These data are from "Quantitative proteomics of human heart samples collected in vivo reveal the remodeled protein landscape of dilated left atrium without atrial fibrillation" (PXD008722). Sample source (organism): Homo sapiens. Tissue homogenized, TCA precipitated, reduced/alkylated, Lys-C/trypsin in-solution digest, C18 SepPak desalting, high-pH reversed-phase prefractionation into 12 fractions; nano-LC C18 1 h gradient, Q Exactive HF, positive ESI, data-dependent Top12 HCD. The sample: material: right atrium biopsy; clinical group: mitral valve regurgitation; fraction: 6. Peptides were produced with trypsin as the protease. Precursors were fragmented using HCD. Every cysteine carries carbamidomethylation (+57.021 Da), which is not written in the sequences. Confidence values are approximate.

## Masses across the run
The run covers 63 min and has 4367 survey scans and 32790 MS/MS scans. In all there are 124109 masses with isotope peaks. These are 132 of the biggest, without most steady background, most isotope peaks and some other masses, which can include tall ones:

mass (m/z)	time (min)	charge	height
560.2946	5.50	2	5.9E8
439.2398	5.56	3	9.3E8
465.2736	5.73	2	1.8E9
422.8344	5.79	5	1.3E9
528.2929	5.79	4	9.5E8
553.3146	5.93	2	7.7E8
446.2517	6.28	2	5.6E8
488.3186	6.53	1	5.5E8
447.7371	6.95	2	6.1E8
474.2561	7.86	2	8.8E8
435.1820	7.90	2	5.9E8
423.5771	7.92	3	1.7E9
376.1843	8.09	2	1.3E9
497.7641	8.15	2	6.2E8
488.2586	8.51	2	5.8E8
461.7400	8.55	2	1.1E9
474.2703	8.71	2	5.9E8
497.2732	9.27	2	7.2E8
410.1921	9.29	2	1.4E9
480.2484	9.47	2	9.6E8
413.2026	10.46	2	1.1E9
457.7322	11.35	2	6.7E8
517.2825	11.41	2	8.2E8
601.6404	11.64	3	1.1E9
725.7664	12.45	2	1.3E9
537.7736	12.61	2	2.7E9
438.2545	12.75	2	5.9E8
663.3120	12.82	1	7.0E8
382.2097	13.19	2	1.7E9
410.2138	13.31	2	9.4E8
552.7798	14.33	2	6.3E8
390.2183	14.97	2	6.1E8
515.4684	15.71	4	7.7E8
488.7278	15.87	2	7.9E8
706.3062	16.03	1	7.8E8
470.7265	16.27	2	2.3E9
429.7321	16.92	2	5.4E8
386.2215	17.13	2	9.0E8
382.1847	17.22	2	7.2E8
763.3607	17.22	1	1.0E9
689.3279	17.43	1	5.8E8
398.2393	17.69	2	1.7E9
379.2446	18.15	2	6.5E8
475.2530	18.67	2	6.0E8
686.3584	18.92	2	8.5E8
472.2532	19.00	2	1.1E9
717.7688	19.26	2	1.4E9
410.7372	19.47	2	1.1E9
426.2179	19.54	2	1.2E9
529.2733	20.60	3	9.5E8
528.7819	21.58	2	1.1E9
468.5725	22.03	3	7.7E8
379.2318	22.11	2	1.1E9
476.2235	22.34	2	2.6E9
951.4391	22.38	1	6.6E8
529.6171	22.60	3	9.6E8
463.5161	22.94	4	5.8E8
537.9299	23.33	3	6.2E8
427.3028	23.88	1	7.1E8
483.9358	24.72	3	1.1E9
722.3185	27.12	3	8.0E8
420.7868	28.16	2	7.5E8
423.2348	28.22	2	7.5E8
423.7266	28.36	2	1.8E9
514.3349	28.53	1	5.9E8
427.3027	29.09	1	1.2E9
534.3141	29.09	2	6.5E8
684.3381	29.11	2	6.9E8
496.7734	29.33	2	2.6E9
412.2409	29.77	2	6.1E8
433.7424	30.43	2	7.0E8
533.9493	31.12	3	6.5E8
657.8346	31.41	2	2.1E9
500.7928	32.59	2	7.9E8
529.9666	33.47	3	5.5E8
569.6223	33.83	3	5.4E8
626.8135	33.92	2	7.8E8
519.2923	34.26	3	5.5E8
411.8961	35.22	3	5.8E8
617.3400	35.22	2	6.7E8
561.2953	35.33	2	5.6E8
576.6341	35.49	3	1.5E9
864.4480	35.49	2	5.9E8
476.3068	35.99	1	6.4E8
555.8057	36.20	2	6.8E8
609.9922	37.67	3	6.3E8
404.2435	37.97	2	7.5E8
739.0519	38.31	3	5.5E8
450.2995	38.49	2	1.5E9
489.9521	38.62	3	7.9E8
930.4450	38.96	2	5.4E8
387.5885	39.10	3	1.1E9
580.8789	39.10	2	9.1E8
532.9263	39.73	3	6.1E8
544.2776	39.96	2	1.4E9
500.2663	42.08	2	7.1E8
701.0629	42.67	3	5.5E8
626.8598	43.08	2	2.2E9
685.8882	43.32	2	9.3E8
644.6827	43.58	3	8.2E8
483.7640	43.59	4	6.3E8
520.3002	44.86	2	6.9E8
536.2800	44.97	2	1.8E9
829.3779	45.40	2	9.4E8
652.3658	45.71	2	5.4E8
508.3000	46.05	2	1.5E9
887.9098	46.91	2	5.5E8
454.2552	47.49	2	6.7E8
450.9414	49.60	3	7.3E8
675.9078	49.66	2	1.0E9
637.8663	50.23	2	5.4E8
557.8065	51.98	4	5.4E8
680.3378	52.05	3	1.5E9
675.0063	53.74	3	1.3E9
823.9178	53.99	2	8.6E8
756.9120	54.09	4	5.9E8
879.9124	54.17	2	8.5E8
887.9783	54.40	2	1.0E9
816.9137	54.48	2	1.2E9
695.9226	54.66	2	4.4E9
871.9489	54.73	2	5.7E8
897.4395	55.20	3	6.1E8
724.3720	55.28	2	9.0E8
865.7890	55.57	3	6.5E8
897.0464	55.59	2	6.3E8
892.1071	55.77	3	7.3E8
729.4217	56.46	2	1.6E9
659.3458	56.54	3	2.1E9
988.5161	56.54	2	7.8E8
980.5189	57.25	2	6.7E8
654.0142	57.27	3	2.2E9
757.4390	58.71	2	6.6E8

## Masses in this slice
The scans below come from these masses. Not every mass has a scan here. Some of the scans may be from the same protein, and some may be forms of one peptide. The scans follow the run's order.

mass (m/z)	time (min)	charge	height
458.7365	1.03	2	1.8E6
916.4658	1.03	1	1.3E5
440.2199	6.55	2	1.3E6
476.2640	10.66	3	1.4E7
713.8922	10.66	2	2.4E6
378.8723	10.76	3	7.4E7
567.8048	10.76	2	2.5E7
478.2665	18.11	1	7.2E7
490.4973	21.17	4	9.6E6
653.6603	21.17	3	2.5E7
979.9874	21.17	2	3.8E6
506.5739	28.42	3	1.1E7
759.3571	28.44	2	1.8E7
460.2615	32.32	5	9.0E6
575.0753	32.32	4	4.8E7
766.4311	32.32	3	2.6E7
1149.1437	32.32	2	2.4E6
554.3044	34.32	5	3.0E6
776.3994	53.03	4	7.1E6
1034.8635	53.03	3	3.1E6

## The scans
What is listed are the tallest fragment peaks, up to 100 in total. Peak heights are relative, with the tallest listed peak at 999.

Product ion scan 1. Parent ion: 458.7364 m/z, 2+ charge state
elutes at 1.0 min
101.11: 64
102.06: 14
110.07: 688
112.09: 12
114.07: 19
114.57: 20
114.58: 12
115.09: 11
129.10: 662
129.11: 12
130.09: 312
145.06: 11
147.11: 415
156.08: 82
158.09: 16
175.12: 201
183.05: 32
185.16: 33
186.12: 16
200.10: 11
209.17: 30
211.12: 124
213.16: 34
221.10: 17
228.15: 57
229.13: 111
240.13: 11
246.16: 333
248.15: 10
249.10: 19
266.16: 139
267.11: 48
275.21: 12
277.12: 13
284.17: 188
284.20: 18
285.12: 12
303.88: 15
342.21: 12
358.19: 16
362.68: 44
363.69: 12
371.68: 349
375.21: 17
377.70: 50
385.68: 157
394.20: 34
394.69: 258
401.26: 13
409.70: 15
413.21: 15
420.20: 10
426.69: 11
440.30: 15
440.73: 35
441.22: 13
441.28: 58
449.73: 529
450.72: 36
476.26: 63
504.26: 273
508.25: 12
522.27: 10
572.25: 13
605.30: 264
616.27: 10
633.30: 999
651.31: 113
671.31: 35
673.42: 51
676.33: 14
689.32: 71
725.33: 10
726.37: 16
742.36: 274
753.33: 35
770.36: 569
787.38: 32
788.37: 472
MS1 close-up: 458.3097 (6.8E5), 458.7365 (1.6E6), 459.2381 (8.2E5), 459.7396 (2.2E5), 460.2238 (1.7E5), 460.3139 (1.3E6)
Peak annotations: [(147.11, "y1+"), (284.17, "y2+"), (413.21, "y3+"), (689.32, "y5+"), (228.15, "b2+"), (375.21, "b3+"), (504.26, "b4+"), (633.30, "b5+"), (770.36, "b6+"), (385.68, "b6++"), (129.10, "y1-H2O+"), (130.09, "y1-NH3+"), (266.16, "y2-H2O+"), (671.31, "y5-H2O+"), (211.12, "b2-NH3+"), (358.19, "b3-NH3+"), (616.27, "b5-NH3+"), (753.33, "b6-NH3+"), (476.26, "a4+"), (605.30, "a5+"), (742.36, "a6+"), (449.73, "p-H2O++"), (249.10, "internal EH-H2O"), (267.11, "internal EH"), (277.12, "internal FE"), (101.11, "immonium K"), (102.06, "immonium E"), (110.07, "immonium H"), (112.09, "immonium R-NH3")]
Peptide call: ARFEEHK
Assignment confidence: near certain
Lower-ranked matches: none
Source protein: NADH dehydrogenase [ubiquinone] 1 beta subcomplex subunit 9 (NDUFB9, Q9Y6M9)

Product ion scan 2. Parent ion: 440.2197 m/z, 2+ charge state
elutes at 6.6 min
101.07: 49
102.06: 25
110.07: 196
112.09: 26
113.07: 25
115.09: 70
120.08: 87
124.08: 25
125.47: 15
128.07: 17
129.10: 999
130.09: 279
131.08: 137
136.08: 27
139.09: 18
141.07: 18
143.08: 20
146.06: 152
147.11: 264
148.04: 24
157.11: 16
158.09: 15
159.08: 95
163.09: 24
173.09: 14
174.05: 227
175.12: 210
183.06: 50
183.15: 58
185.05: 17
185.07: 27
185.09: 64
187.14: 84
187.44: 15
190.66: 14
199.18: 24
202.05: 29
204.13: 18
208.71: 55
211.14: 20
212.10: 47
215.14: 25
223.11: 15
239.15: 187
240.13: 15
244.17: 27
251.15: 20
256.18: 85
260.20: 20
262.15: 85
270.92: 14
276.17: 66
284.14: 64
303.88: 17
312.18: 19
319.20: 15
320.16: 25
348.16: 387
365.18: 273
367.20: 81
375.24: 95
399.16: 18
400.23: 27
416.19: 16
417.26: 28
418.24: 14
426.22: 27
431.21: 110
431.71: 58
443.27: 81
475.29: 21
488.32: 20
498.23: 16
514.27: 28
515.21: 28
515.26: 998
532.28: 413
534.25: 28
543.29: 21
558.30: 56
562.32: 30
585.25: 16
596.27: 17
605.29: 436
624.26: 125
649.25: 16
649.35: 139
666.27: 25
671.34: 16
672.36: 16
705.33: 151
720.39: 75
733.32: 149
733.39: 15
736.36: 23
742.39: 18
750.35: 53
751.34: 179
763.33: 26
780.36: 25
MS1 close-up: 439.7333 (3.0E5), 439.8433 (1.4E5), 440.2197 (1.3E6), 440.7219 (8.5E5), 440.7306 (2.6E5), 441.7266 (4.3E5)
Peak annotations: [(147.11, "y1+"), (365.18, "y2+"), (624.26, "y5+"), (780.36, "y6+"), (256.18, "b2+"), (400.23, "b4+"), (515.26, "b5+"), (733.32, "b6+"), (129.10, "y1-H2O+"), (130.09, "y1-NH3+"), (348.16, "y2-NH3+"), (763.33, "y6-NH3+"), (239.15, "b2-NH3+"), (498.23, "b5-NH3+"), (705.33, "a6+"), (431.21, "p-H2O++"), (431.71, "p-NH3++"), (416.19, "internal RSGD"), (112.09, "immonium R-NH3")]
Peptide call: VRSGDW(+31.99)K
Assignment confidence: very likely
Lower-ranked matches: none
Source protein: Glucose-6-phosphate isomerase (GPI, P06744)

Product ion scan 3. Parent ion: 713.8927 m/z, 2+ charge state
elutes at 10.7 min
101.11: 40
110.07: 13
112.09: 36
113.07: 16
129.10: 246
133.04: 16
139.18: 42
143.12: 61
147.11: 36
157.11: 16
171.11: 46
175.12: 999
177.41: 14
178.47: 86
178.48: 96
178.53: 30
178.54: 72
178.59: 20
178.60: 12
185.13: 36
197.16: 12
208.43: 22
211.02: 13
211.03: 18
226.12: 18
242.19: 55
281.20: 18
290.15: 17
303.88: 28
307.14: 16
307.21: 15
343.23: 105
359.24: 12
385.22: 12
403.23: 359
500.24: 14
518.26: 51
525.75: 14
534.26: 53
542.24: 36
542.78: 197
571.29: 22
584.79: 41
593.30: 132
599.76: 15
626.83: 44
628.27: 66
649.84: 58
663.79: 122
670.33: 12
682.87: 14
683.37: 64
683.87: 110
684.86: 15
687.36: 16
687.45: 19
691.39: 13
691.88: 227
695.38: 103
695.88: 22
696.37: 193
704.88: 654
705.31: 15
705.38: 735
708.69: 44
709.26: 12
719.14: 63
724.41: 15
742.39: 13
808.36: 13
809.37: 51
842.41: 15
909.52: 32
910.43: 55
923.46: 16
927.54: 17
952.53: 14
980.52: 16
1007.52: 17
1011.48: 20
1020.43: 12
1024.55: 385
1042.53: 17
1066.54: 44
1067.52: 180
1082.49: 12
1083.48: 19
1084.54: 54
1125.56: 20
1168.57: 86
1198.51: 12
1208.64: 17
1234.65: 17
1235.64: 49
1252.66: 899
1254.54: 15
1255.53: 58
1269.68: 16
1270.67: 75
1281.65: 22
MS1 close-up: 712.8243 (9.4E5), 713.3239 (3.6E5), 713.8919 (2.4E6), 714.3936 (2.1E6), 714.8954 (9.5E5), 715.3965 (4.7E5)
Peak annotations: [(175.12, "y1+"), (290.15, "y2+"), (403.23, "y3+"), (518.26, "y4+"), (1084.54, "y9+"), (542.78, "y9++"), (593.30, "y10++"), (649.84, "y11++"), (242.19, "b2+"), (343.23, "b3+"), (909.52, "b8+"), (1024.55, "b9+"), (1252.66, "b11+"), (626.83, "b11++"), (157.11, "y1-H2O+"), (385.22, "y3-H2O+"), (500.24, "y4-H2O+"), (842.41, "y7-NH3+"), (1066.54, "y9-H2O+"), (1067.52, "y9-NH3+"), (534.26, "y9-NH3++"), (1168.57, "y10-NH3+"), (584.79, "y10-NH3++"), (1281.65, "y11-NH3+"), (1007.52, "b9-NH3+"), (1234.65, "b11-H2O+"), (1235.64, "b11-NH3+"), (101.11, "a1+"), (704.88, "p-H2O++"), (705.38, "p-NH3++"), (226.12, "internal PQ"), (112.09, "immonium R-NH3")]
Peptide call: KLTPQGQRDLDR
Assignment confidence: near certain
Lower-ranked matches: none
Source protein: Small ribosomal subunit protein eS19 (RPS19, P39019)

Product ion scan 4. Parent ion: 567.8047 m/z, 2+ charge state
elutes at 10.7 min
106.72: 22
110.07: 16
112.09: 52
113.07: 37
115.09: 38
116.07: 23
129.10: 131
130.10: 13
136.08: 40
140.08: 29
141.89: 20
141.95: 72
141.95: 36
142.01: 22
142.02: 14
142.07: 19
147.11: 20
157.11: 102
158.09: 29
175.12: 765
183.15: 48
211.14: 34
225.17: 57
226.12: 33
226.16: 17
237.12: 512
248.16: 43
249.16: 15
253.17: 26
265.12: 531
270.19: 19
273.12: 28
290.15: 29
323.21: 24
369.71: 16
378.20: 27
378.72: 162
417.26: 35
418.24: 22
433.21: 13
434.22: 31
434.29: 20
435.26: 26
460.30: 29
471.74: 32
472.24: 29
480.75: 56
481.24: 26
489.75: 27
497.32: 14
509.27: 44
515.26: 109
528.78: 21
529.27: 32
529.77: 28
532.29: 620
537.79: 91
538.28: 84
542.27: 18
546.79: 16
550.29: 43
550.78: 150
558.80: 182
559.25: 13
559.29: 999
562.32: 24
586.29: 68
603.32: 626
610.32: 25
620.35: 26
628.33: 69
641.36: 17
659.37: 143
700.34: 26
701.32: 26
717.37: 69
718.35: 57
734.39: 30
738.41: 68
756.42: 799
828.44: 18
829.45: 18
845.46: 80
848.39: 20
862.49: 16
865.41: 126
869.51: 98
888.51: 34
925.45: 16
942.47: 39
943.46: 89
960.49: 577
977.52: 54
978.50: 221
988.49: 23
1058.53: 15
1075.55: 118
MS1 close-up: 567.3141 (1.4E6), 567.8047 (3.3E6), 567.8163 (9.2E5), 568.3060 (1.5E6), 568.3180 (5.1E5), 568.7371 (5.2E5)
Peak annotations: [(175.12, "y1+"), (290.15, "y2+"), (418.24, "y3+"), (718.35, "y6+"), (865.41, "y7+"), (433.21, "y7++"), (978.50, "y8+"), (489.75, "y8++"), (270.19, "b2+"), (417.26, "b3+"), (532.29, "b4+"), (603.32, "b5+"), (717.37, "b6+"), (845.46, "b7+"), (960.49, "b8+"), (480.75, "b8++"), (157.11, "y1-H2O+"), (158.09, "y1-NH3+"), (273.12, "y2-NH3+"), (701.32, "y6-NH3+"), (848.39, "y7-NH3+"), (481.24, "y8-NH3++"), (253.17, "b2-NH3+"), (515.26, "b4-NH3+"), (586.29, "b5-NH3+"), (700.34, "b6-NH3+"), (828.44, "b7-NH3+"), (942.47, "b8-H2O+"), (943.46, "b8-NH3+"), (471.74, "b8-H2O++"), (472.24, "b8-NH3++"), (558.80, "p-H2O++"), (559.29, "p-NH3++"), (112.09, "immonium R-NH3")]
Peptide call: RLFDANKDR
Assignment confidence: near certain
Lower-ranked matches: none
Source protein: Glucose-6-phosphate isomerase (GPI, P06744)
Probably co-isolated: TYIPPKGETK (2+), giving y1+ 147.11, y2+ 248.16, b2+ 265.12, b3+ 378.20, y4+ 434.22, y5+ 562.32, y6+ 659.37, y7+ 756.42, y8+ 869.51

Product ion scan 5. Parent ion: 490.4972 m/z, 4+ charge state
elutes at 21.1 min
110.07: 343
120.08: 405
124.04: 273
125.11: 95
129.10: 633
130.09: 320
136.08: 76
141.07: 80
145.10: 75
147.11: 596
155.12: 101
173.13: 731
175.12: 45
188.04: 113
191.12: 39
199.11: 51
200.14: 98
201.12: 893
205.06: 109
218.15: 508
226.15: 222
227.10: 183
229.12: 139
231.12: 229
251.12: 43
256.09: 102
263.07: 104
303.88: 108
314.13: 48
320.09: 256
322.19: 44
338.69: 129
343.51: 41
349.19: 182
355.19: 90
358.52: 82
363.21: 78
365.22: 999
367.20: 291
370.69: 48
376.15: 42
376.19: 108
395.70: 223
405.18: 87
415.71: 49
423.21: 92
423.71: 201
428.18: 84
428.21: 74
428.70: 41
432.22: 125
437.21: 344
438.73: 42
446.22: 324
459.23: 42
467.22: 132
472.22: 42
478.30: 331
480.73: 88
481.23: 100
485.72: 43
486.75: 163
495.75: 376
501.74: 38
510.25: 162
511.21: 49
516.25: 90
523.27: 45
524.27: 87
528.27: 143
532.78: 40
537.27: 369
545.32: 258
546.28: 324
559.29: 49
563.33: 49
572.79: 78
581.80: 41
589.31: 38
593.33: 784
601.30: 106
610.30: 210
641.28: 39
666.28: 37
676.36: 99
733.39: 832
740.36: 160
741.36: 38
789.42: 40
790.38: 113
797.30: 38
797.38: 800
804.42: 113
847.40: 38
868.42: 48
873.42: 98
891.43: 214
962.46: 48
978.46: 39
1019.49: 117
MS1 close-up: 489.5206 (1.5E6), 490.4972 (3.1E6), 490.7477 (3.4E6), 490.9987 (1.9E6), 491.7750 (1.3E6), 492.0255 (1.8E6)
Peak annotations: [(147.11, "y1+"), (218.15, "y2+"), (365.22, "y3+"), (478.30, "y4+"), (593.33, "y5+"), (740.36, "y6+"), (370.69, "y6++"), (797.38, "y7+"), (868.42, "y8+"), (201.12, "b2+"), (563.33, "b5+"), (789.42, "b7+"), (438.73, "b8++"), (495.75, "b9++"), (546.28, "b10++"), (581.80, "b11++"), (610.30, "b12++"), (129.10, "y1-H2O+"), (130.09, "y1-NH3+"), (200.14, "y2-H2O+"), (338.69, "y6-CH4SO++"), (733.39, "y7-CH4SO+"), (804.42, "y8-CH4SO+"), (545.32, "b5-H2O+"), (486.75, "b9-H2O++"), (537.27, "b10-H2O++"), (572.79, "b11-H2O++"), (601.30, "b12-H2O++"), (173.13, "a2+"), (199.11, "internal PE-CO"), (205.06, "internal GM(+15.99)"), (226.15, "internal PK"), (227.10, "internal PE"), (229.12, "internal DI"), (263.07, "internal M(+15.99)D"), (314.13, "internal PES"), (320.09, "internal GM(+15.99)D"), (363.21, "internal PKH"), (376.15, "internal M(+15.99)DI"), (376.19, "internal DIF"), (428.18, "internal PESN"), (589.31, "internal PKHPE"), (110.07, "immonium H"), (120.08, "immonium F")]
Peptide call: LSPKHPESNTAGM(+15.99)DIFAK
Assignment confidence: near certain
Lower-ranked matches: none
Source protein: Chloride intracellular channel protein 4 (CLIC4, Q9Y696)

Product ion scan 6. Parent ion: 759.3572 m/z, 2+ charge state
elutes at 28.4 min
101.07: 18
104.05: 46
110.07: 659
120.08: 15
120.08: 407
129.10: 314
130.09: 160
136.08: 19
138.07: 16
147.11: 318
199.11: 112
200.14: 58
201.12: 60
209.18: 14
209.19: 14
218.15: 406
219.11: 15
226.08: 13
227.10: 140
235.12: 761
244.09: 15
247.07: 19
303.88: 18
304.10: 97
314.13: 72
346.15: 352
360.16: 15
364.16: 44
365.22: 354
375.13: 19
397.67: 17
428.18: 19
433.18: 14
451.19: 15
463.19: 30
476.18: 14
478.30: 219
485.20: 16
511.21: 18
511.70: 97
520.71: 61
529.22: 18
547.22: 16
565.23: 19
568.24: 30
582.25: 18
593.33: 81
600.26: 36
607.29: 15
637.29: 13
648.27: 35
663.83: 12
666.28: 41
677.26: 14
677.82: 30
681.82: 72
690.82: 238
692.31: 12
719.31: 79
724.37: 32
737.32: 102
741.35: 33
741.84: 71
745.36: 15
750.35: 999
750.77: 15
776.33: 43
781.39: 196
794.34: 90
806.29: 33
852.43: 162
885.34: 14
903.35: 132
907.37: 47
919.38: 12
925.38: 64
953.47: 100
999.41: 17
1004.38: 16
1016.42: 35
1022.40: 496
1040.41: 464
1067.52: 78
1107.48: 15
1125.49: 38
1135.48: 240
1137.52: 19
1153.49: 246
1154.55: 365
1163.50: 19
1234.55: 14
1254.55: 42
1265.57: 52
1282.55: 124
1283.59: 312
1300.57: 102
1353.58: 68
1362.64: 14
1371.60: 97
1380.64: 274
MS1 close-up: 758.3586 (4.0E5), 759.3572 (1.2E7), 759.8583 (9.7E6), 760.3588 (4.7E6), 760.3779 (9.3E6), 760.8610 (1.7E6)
Against scan 5, the neutral mass is about 441.26 Da lighter. The peaks in common include scan 5's y1+, y2+, y3+, y4+ and y5+.
Peak annotations: [(147.11, "y1+"), (218.15, "y2+"), (365.22, "y3+"), (478.30, "y4+"), (593.33, "y5+"), (724.37, "y6+"), (781.39, "y7+"), (852.43, "y8+"), (953.47, "y9+"), (1067.52, "y10+"), (1154.55, "y11+"), (1283.59, "y12+"), (1380.64, "y13+"), (690.82, "y13++"), (235.12, "b2+"), (364.16, "b3+"), (451.19, "b4+"), (565.23, "b5+"), (666.28, "b6+"), (737.32, "b7+"), (794.34, "b8+"), (397.67, "b8++"), (925.38, "b9+"), (463.19, "b9++"), (1040.41, "b10+"), (520.71, "b10++"), (1153.49, "b11+"), (1300.57, "b12+"), (1371.60, "b13+"), (129.10, "y1-H2O+"), (130.09, "y1-NH3+"), (200.14, "y2-H2O+"), (201.12, "y2-NH3+"), (1137.52, "y11-NH3+"), (1265.57, "y12-H2O+"), (1362.64, "y13-H2O+"), (681.82, "y13-H2O++"), (346.15, "b3-H2O+"), (433.18, "b4-H2O+"), (547.22, "b5-H2O+"), (648.27, "b6-H2O+"), (719.31, "b7-H2O+"), (360.16, "b7-H2O++"), (776.33, "b8-H2O+"), (907.37, "b9-H2O+"), (1022.40, "b10-H2O+"), (511.70, "b10-H2O++"), (1135.48, "b11-H2O+"), (568.24, "b11-H2O++"), (1282.55, "b12-H2O+"), (1353.58, "b13-H2O+"), (1125.49, "a11+"), (750.35, "p-H2O++"), (199.11, "internal PE-CO"), (219.11, "internal FA"), (227.10, "internal PE"), (247.07, "internal MD"), (304.10, "internal GMD"), (314.13, "internal PES"), (375.13, "internal AGMD"), (428.18, "internal PESN"), (529.22, "internal PESNT"), (600.26, "internal PESNTA"), (104.05, "immonium M"), (110.07, "immonium H"), (120.08, "immonium F")]
Peptide call: HPESNTAGMDIFAK
Assignment confidence: near certain
Lower-ranked matches: none
Source protein: Chloride intracellular channel protein 4 (CLIC4, Q9Y696)

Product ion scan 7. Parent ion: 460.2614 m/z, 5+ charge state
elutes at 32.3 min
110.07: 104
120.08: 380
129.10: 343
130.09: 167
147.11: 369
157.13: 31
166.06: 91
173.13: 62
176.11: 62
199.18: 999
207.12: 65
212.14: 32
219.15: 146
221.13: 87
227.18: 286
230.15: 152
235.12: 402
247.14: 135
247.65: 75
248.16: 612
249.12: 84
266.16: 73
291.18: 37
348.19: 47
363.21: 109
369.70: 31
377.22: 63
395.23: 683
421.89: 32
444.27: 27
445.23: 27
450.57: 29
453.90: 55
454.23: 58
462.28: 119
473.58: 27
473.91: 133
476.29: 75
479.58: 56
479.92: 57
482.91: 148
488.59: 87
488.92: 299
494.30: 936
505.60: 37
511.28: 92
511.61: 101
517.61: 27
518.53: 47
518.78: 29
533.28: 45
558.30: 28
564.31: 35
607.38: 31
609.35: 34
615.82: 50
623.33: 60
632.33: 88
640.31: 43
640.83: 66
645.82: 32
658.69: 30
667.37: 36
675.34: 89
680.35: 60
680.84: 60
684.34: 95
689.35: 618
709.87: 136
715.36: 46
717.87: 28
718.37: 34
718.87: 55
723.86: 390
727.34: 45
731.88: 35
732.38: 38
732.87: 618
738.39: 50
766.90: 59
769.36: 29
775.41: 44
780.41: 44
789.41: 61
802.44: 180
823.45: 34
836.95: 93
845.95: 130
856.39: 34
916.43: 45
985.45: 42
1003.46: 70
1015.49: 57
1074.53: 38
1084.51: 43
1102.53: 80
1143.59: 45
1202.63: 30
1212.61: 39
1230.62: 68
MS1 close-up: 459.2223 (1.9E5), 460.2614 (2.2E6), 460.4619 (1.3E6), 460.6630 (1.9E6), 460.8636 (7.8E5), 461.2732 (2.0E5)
Peak annotations: [(147.11, "y1+"), (248.16, "y2+"), (395.23, "y3+"), (494.30, "y4+"), (247.65, "y4++"), (607.38, "y5+"), (667.37, "y12++"), (731.88, "y13++"), (658.69, "y17+++"), (227.18, "b2+"), (802.44, "b14++"), (845.95, "b15++"), (564.31, "b15+++"), (129.10, "y1-H2O+"), (130.09, "y1-NH3+"), (230.15, "y2-H2O+"), (377.22, "y3-H2O+"), (476.29, "y4-H2O+"), (836.95, "b15-H2O++"), (199.18, "a2+"), (207.12, "internal PH-CO"), (219.15, "internal VF-CO"), (221.13, "internal FT-CO"), (235.12, "internal PH"), (247.14, "internal VF"), (249.12, "internal FT"), (266.16, "internal HK"), (348.19, "internal VFT"), (363.21, "internal PHK"), (462.28, "internal PHKV"), (609.35, "internal PHKVF"), (738.39, "internal PHKVFE"), (110.07, "immonium H"), (120.08, "immonium F"), (732.38, "y13++ isotope")]
Peptide call: LLPHKVFEGNRPTNSIVFTK
Assignment confidence: near certain
Lower-ranked matches: none
Source protein: Glucose-6-phosphate isomerase (GPI, P06744)

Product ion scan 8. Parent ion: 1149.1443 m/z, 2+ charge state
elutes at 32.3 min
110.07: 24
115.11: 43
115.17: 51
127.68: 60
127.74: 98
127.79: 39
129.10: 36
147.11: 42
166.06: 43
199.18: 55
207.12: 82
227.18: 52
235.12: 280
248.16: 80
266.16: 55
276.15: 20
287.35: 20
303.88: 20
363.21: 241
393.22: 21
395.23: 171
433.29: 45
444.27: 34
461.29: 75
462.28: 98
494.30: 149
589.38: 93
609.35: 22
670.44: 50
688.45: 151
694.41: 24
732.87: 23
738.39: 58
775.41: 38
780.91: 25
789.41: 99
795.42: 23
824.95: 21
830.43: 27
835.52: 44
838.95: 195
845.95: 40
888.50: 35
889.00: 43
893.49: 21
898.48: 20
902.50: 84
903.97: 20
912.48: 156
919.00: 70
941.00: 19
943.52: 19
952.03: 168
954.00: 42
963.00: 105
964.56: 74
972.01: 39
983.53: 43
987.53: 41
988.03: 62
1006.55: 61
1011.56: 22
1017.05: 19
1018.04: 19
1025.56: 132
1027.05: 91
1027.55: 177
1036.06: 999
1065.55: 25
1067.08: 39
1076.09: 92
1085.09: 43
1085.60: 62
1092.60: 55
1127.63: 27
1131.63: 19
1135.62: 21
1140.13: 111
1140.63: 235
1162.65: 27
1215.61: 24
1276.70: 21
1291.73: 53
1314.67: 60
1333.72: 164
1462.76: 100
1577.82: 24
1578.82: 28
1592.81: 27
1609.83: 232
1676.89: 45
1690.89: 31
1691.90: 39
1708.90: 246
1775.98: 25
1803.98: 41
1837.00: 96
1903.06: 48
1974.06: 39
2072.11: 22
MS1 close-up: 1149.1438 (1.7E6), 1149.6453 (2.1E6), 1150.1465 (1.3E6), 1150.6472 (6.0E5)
The same neutral mass as scan 7, at another charge and at about the same time. Recurring here: that scan's b2+, b15++, y1+, y2+, y3+ and y4+.
Peak annotations: [(147.11, "y1+"), (248.16, "y2+"), (395.23, "y3+"), (494.30, "y4+"), (694.41, "y6+"), (1006.55, "y9+"), (1162.65, "y10+"), (1276.70, "y11+"), (1333.72, "y12+"), (1462.76, "y13+"), (1609.83, "y14+"), (1708.90, "y15+"), (1837.00, "y16+"), (919.00, "y16++"), (1974.06, "y17+"), (987.53, "y17++"), (1036.06, "y18++"), (1092.60, "y19++"), (227.18, "b2+"), (461.29, "b4+"), (589.38, "b5+"), (688.45, "b6+"), (835.52, "b7+"), (964.56, "b8+"), (1135.62, "b10+"), (1291.73, "b11+"), (1690.89, "b15+"), (845.95, "b15++"), (1803.98, "b16+"), (902.50, "b16++"), (1903.06, "b17+"), (952.03, "b17++"), (1025.56, "b18++"), (1076.09, "b19++"), (129.10, "y1-H2O+"), (1592.81, "y14-NH3+"), (1027.05, "y18-H2O++"), (1027.55, "y18-NH3++"), (670.44, "b6-H2O+"), (893.49, "b16-H2O++"), (943.52, "b17-NH3++"), (1017.05, "b18-NH3++"), (1067.08, "b19-H2O++"), (199.18, "a2+"), (433.29, "a4+"), (1775.98, "a16+"), (1140.13, "p-H2O++"), (1140.63, "p-NH3++"), (207.12, "internal PH-CO"), (235.12, "internal PH"), (266.16, "internal HK"), (363.21, "internal PHK"), (462.28, "internal PHKV"), (609.35, "internal PHKVF"), (738.39, "internal PHKVFE"), (110.07, "immonium H"), (988.03, "y17++ isotope"), (1691.90, "b15+ isotope")]
Peptide call: LLPHKVFEGNRPTNSIVFTK
Assignment confidence: near certain
Lower-ranked matches: none
Source protein: Glucose-6-phosphate isomerase (GPI, P06744)

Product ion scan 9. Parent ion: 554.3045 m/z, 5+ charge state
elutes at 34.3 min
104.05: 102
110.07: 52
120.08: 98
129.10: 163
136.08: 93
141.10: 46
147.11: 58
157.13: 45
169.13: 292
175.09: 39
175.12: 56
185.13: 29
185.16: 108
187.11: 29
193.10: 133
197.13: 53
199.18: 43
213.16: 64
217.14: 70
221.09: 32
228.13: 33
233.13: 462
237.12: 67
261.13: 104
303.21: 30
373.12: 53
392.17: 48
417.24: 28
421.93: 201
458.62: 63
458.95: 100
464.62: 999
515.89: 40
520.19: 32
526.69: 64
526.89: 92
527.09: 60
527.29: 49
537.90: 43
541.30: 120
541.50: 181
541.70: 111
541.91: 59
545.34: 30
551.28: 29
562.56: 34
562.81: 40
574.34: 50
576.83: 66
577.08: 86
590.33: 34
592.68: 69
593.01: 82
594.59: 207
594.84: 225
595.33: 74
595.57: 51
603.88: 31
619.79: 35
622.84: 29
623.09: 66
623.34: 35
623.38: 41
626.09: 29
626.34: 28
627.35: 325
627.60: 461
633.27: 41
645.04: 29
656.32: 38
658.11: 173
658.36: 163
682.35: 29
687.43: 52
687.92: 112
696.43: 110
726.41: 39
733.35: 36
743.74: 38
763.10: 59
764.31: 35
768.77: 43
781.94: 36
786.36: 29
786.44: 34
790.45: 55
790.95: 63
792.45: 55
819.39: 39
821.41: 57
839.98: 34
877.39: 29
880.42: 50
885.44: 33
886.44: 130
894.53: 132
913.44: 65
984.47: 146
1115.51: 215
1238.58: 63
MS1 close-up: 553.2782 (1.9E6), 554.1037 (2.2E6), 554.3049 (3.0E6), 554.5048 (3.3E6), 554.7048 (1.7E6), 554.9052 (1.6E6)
Peak annotations: [(147.11, "y1+"), (726.41, "y12++"), (790.45, "y13++"), (839.98, "y14++"), (592.68, "y15+++"), (764.31, "b6+"), (877.39, "b7+"), (129.10, "y1-H2O+"), (781.94, "y13-NH3++"), (217.14, "a2+"), (104.05, "immonium M"), (110.07, "immonium H"), (120.08, "immonium F"), (593.01, "y15+++ isotope"), (790.95, "y13++ isotope")]
Peptide call: MIPCDFLIPVQTQHPIRKGLHHK isolated at M+2
Assignment confidence: likely
Lower-ranked matches: none
Source protein: Glucose-6-phosphate isomerase (GPI, P06744), if the peptide is right

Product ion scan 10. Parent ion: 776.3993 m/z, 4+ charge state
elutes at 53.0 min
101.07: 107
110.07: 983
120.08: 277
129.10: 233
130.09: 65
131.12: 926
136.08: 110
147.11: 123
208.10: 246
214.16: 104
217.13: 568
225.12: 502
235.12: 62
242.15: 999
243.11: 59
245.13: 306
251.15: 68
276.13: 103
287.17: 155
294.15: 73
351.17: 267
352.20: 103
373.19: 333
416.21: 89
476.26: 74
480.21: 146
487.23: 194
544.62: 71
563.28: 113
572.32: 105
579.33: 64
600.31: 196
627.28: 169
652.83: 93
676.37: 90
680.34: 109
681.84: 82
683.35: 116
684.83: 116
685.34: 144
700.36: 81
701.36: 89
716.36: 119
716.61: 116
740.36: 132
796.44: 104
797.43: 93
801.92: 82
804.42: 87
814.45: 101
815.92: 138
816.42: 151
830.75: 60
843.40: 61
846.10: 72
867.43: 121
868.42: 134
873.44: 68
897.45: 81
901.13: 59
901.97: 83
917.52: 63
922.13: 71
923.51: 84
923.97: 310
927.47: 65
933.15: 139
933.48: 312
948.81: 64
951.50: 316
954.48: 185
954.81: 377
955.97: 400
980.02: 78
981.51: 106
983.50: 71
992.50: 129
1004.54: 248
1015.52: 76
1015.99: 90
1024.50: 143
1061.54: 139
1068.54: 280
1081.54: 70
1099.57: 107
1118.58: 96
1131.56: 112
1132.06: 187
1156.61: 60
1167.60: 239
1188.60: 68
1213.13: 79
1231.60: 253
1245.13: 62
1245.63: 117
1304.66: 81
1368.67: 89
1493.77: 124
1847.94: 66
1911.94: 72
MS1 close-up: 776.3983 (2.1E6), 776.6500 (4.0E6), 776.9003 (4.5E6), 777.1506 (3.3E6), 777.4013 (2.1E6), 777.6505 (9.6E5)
Peak annotations: [(147.11, "y1+"), (294.15, "y2+"), (351.17, "y3+"), (480.21, "y4+"), (627.28, "y5+"), (740.36, "y6+"), (868.42, "y7+"), (981.51, "y8+"), (1068.54, "y9+"), (1231.60, "y10+"), (1368.67, "y11+"), (684.83, "y11++"), (955.97, "y17++"), (1024.50, "y18++"), (1131.56, "y20++"), (1245.13, "y22++"), (922.13, "y24+++"), (954.48, "y25+++"), (242.15, "b2+"), (1061.54, "b19++"), (129.10, "y1-H2O+"), (130.09, "y1-NH3+"), (287.17, "y3-CH4SO+"), (416.21, "y4-CH4SO+"), (563.28, "y5-CH4SO+"), (676.37, "y6-CH4SO+"), (804.42, "y7-CH4SO+"), (1004.54, "y9-CH4SO+"), (1167.60, "y10-CH4SO+"), (1304.66, "y11-CH4SO+"), (652.83, "y11-CH4SO++"), (923.97, "y17-CH4SO++"), (992.50, "y18-CH4SO++"), (1015.99, "y18-NH3++"), (1099.57, "y20-CH4SO++"), (1213.13, "y22-CH4SO++"), (225.12, "b2-NH3+"), (214.16, "a2+"), (352.20, "internal TLH"), (373.19, "internal QPF"), (487.23, "internal PFQN"), (600.31, "internal PFQNL"), (701.36, "internal PFQNLT"), (101.07, "immonium Q"), (110.07, "immonium H"), (120.08, "immonium F"), (136.08, "immonium Y"), (685.34, "y11++ isotope"), (954.81, "y25+++ isotope"), (1132.06, "y20++ isotope"), (1245.63, "y22++ isotope")]
Peptide call: IQPFQNLTLHPASSSLHYSLQLFEGM(+15.99)K
Assignment confidence: near certain
Lower-ranked matches: none
Source protein: Branched-chain-amino-acid aminotransferase, mitochondrial (BCAT2, O15382)

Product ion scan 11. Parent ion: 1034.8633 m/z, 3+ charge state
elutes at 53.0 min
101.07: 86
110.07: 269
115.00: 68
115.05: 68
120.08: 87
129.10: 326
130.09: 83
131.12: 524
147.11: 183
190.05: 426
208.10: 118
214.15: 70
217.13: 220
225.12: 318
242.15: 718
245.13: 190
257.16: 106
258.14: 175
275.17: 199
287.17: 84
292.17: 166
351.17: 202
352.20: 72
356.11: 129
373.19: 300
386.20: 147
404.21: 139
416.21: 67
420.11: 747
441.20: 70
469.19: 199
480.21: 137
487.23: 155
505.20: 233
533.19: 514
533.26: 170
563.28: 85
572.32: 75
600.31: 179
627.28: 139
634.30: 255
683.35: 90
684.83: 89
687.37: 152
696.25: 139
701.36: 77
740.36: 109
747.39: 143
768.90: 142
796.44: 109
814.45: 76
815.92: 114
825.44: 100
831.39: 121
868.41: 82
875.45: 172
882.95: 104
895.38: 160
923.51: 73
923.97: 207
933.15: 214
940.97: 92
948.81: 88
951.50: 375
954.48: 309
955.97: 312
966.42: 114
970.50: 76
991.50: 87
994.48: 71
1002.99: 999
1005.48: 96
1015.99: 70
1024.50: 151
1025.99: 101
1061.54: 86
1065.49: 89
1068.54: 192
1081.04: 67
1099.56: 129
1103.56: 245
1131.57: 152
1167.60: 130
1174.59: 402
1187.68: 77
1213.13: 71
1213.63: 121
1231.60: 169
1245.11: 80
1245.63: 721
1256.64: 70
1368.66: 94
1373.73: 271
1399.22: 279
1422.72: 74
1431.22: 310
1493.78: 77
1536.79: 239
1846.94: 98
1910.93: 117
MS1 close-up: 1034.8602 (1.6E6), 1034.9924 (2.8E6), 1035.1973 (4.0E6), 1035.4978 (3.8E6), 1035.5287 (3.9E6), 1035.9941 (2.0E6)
Same neutral mass as scan 10, at another charge and at about the same time. The peaks in common include that scan's y9+, y10+, y11+, y11++, y17++, y18++, y20++ and y25+++.
Peak annotations: [(147.11, "y1+"), (351.17, "y3+"), (480.21, "y4+"), (627.28, "y5+"), (740.36, "y6+"), (868.41, "y7+"), (1068.54, "y9+"), (1231.60, "y10+"), (1368.66, "y11+"), (684.83, "y11++"), (1910.93, "y17+"), (955.97, "y17++"), (1024.50, "y18++"), (1081.04, "y19++"), (1131.57, "y20++"), (1431.22, "y25++"), (954.48, "y25+++"), (242.15, "b2+"), (1061.54, "b19++"), (129.10, "y1-H2O+"), (130.09, "y1-NH3+"), (287.17, "y3-CH4SO+"), (416.21, "y4-CH4SO+"), (563.28, "y5-CH4SO+"), (1167.60, "y10-CH4SO+"), (1846.94, "y17-CH4SO+"), (923.97, "y17-CH4SO++"), (1099.56, "y20-CH4SO++"), (1399.22, "y25-CH4SO++"), (1422.72, "y25-NH3++"), (225.12, "b2-NH3+"), (214.15, "a2+"), (352.20, "internal TLH"), (373.19, "internal QPF"), (487.23, "internal PFQN"), (600.31, "internal PFQNL"), (701.36, "internal PFQNLT"), (101.07, "immonium Q"), (110.07, "immonium H"), (120.08, "immonium F")]
Peptide call: IQPFQNLTLHPASSSLHYSLQLFEGM(+15.99)K
Assignment confidence: near certain
Lower-ranked matches: none
Source protein: Branched-chain-amino-acid aminotransferase, mitochondrial (BCAT2, O15382)

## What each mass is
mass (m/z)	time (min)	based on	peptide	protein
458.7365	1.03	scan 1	ARFEEHK	NDUFB9
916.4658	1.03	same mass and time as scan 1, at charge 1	ARFEEHK	NDUFB9
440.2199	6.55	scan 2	VRSGDW(+31.99)K	GPI
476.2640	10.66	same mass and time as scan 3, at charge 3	KLTPQGQRDLDR	RPS19
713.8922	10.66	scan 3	KLTPQGQRDLDR	RPS19
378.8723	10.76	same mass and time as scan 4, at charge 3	RLFDANKDR	GPI
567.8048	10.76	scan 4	RLFDANKDR	GPI
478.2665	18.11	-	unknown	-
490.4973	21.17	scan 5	LSPKHPESNTAGM(+15.99)DIFAK	CLIC4
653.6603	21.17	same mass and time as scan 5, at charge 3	LSPKHPESNTAGM(+15.99)DIFAK	CLIC4
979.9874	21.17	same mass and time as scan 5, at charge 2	LSPKHPESNTAGM(+15.99)DIFAK	CLIC4
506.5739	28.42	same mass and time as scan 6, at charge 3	HPESNTAGMDIFAK	CLIC4
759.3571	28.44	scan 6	HPESNTAGMDIFAK	CLIC4
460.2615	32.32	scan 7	LLPHKVFEGNRPTNSIVFTK	GPI
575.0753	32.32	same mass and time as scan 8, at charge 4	LLPHKVFEGNRPTNSIVFTK	GPI
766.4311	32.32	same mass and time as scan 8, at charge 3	LLPHKVFEGNRPTNSIVFTK	GPI
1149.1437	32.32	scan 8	LLPHKVFEGNRPTNSIVFTK	GPI
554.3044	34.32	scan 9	MIPCDFLIPVQTQHPIRKGLHHK isolated at M+2 (uncertain)	GPI, if the peptide is right
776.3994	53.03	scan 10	IQPFQNLTLHPASSSLHYSLQLFEGM(+15.99)K	BCAT2
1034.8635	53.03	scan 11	IQPFQNLTLHPASSSLHYSLQLFEGM(+15.99)K	BCAT2

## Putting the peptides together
- Scans 2, 4, 7 and 8: 3 peptides of Glucose-6-phosphate isomerase (GPI, P06744). These scans cover residues 28-36, 136-142 and 462-481 of its 558 residues. Scan 9 may belong here too.
- Scans 5 and 6: 2 peptides of Chloride intracellular channel protein 4 (CLIC4, Q9Y696). These scans cover residues 107-124 of its 253 residues.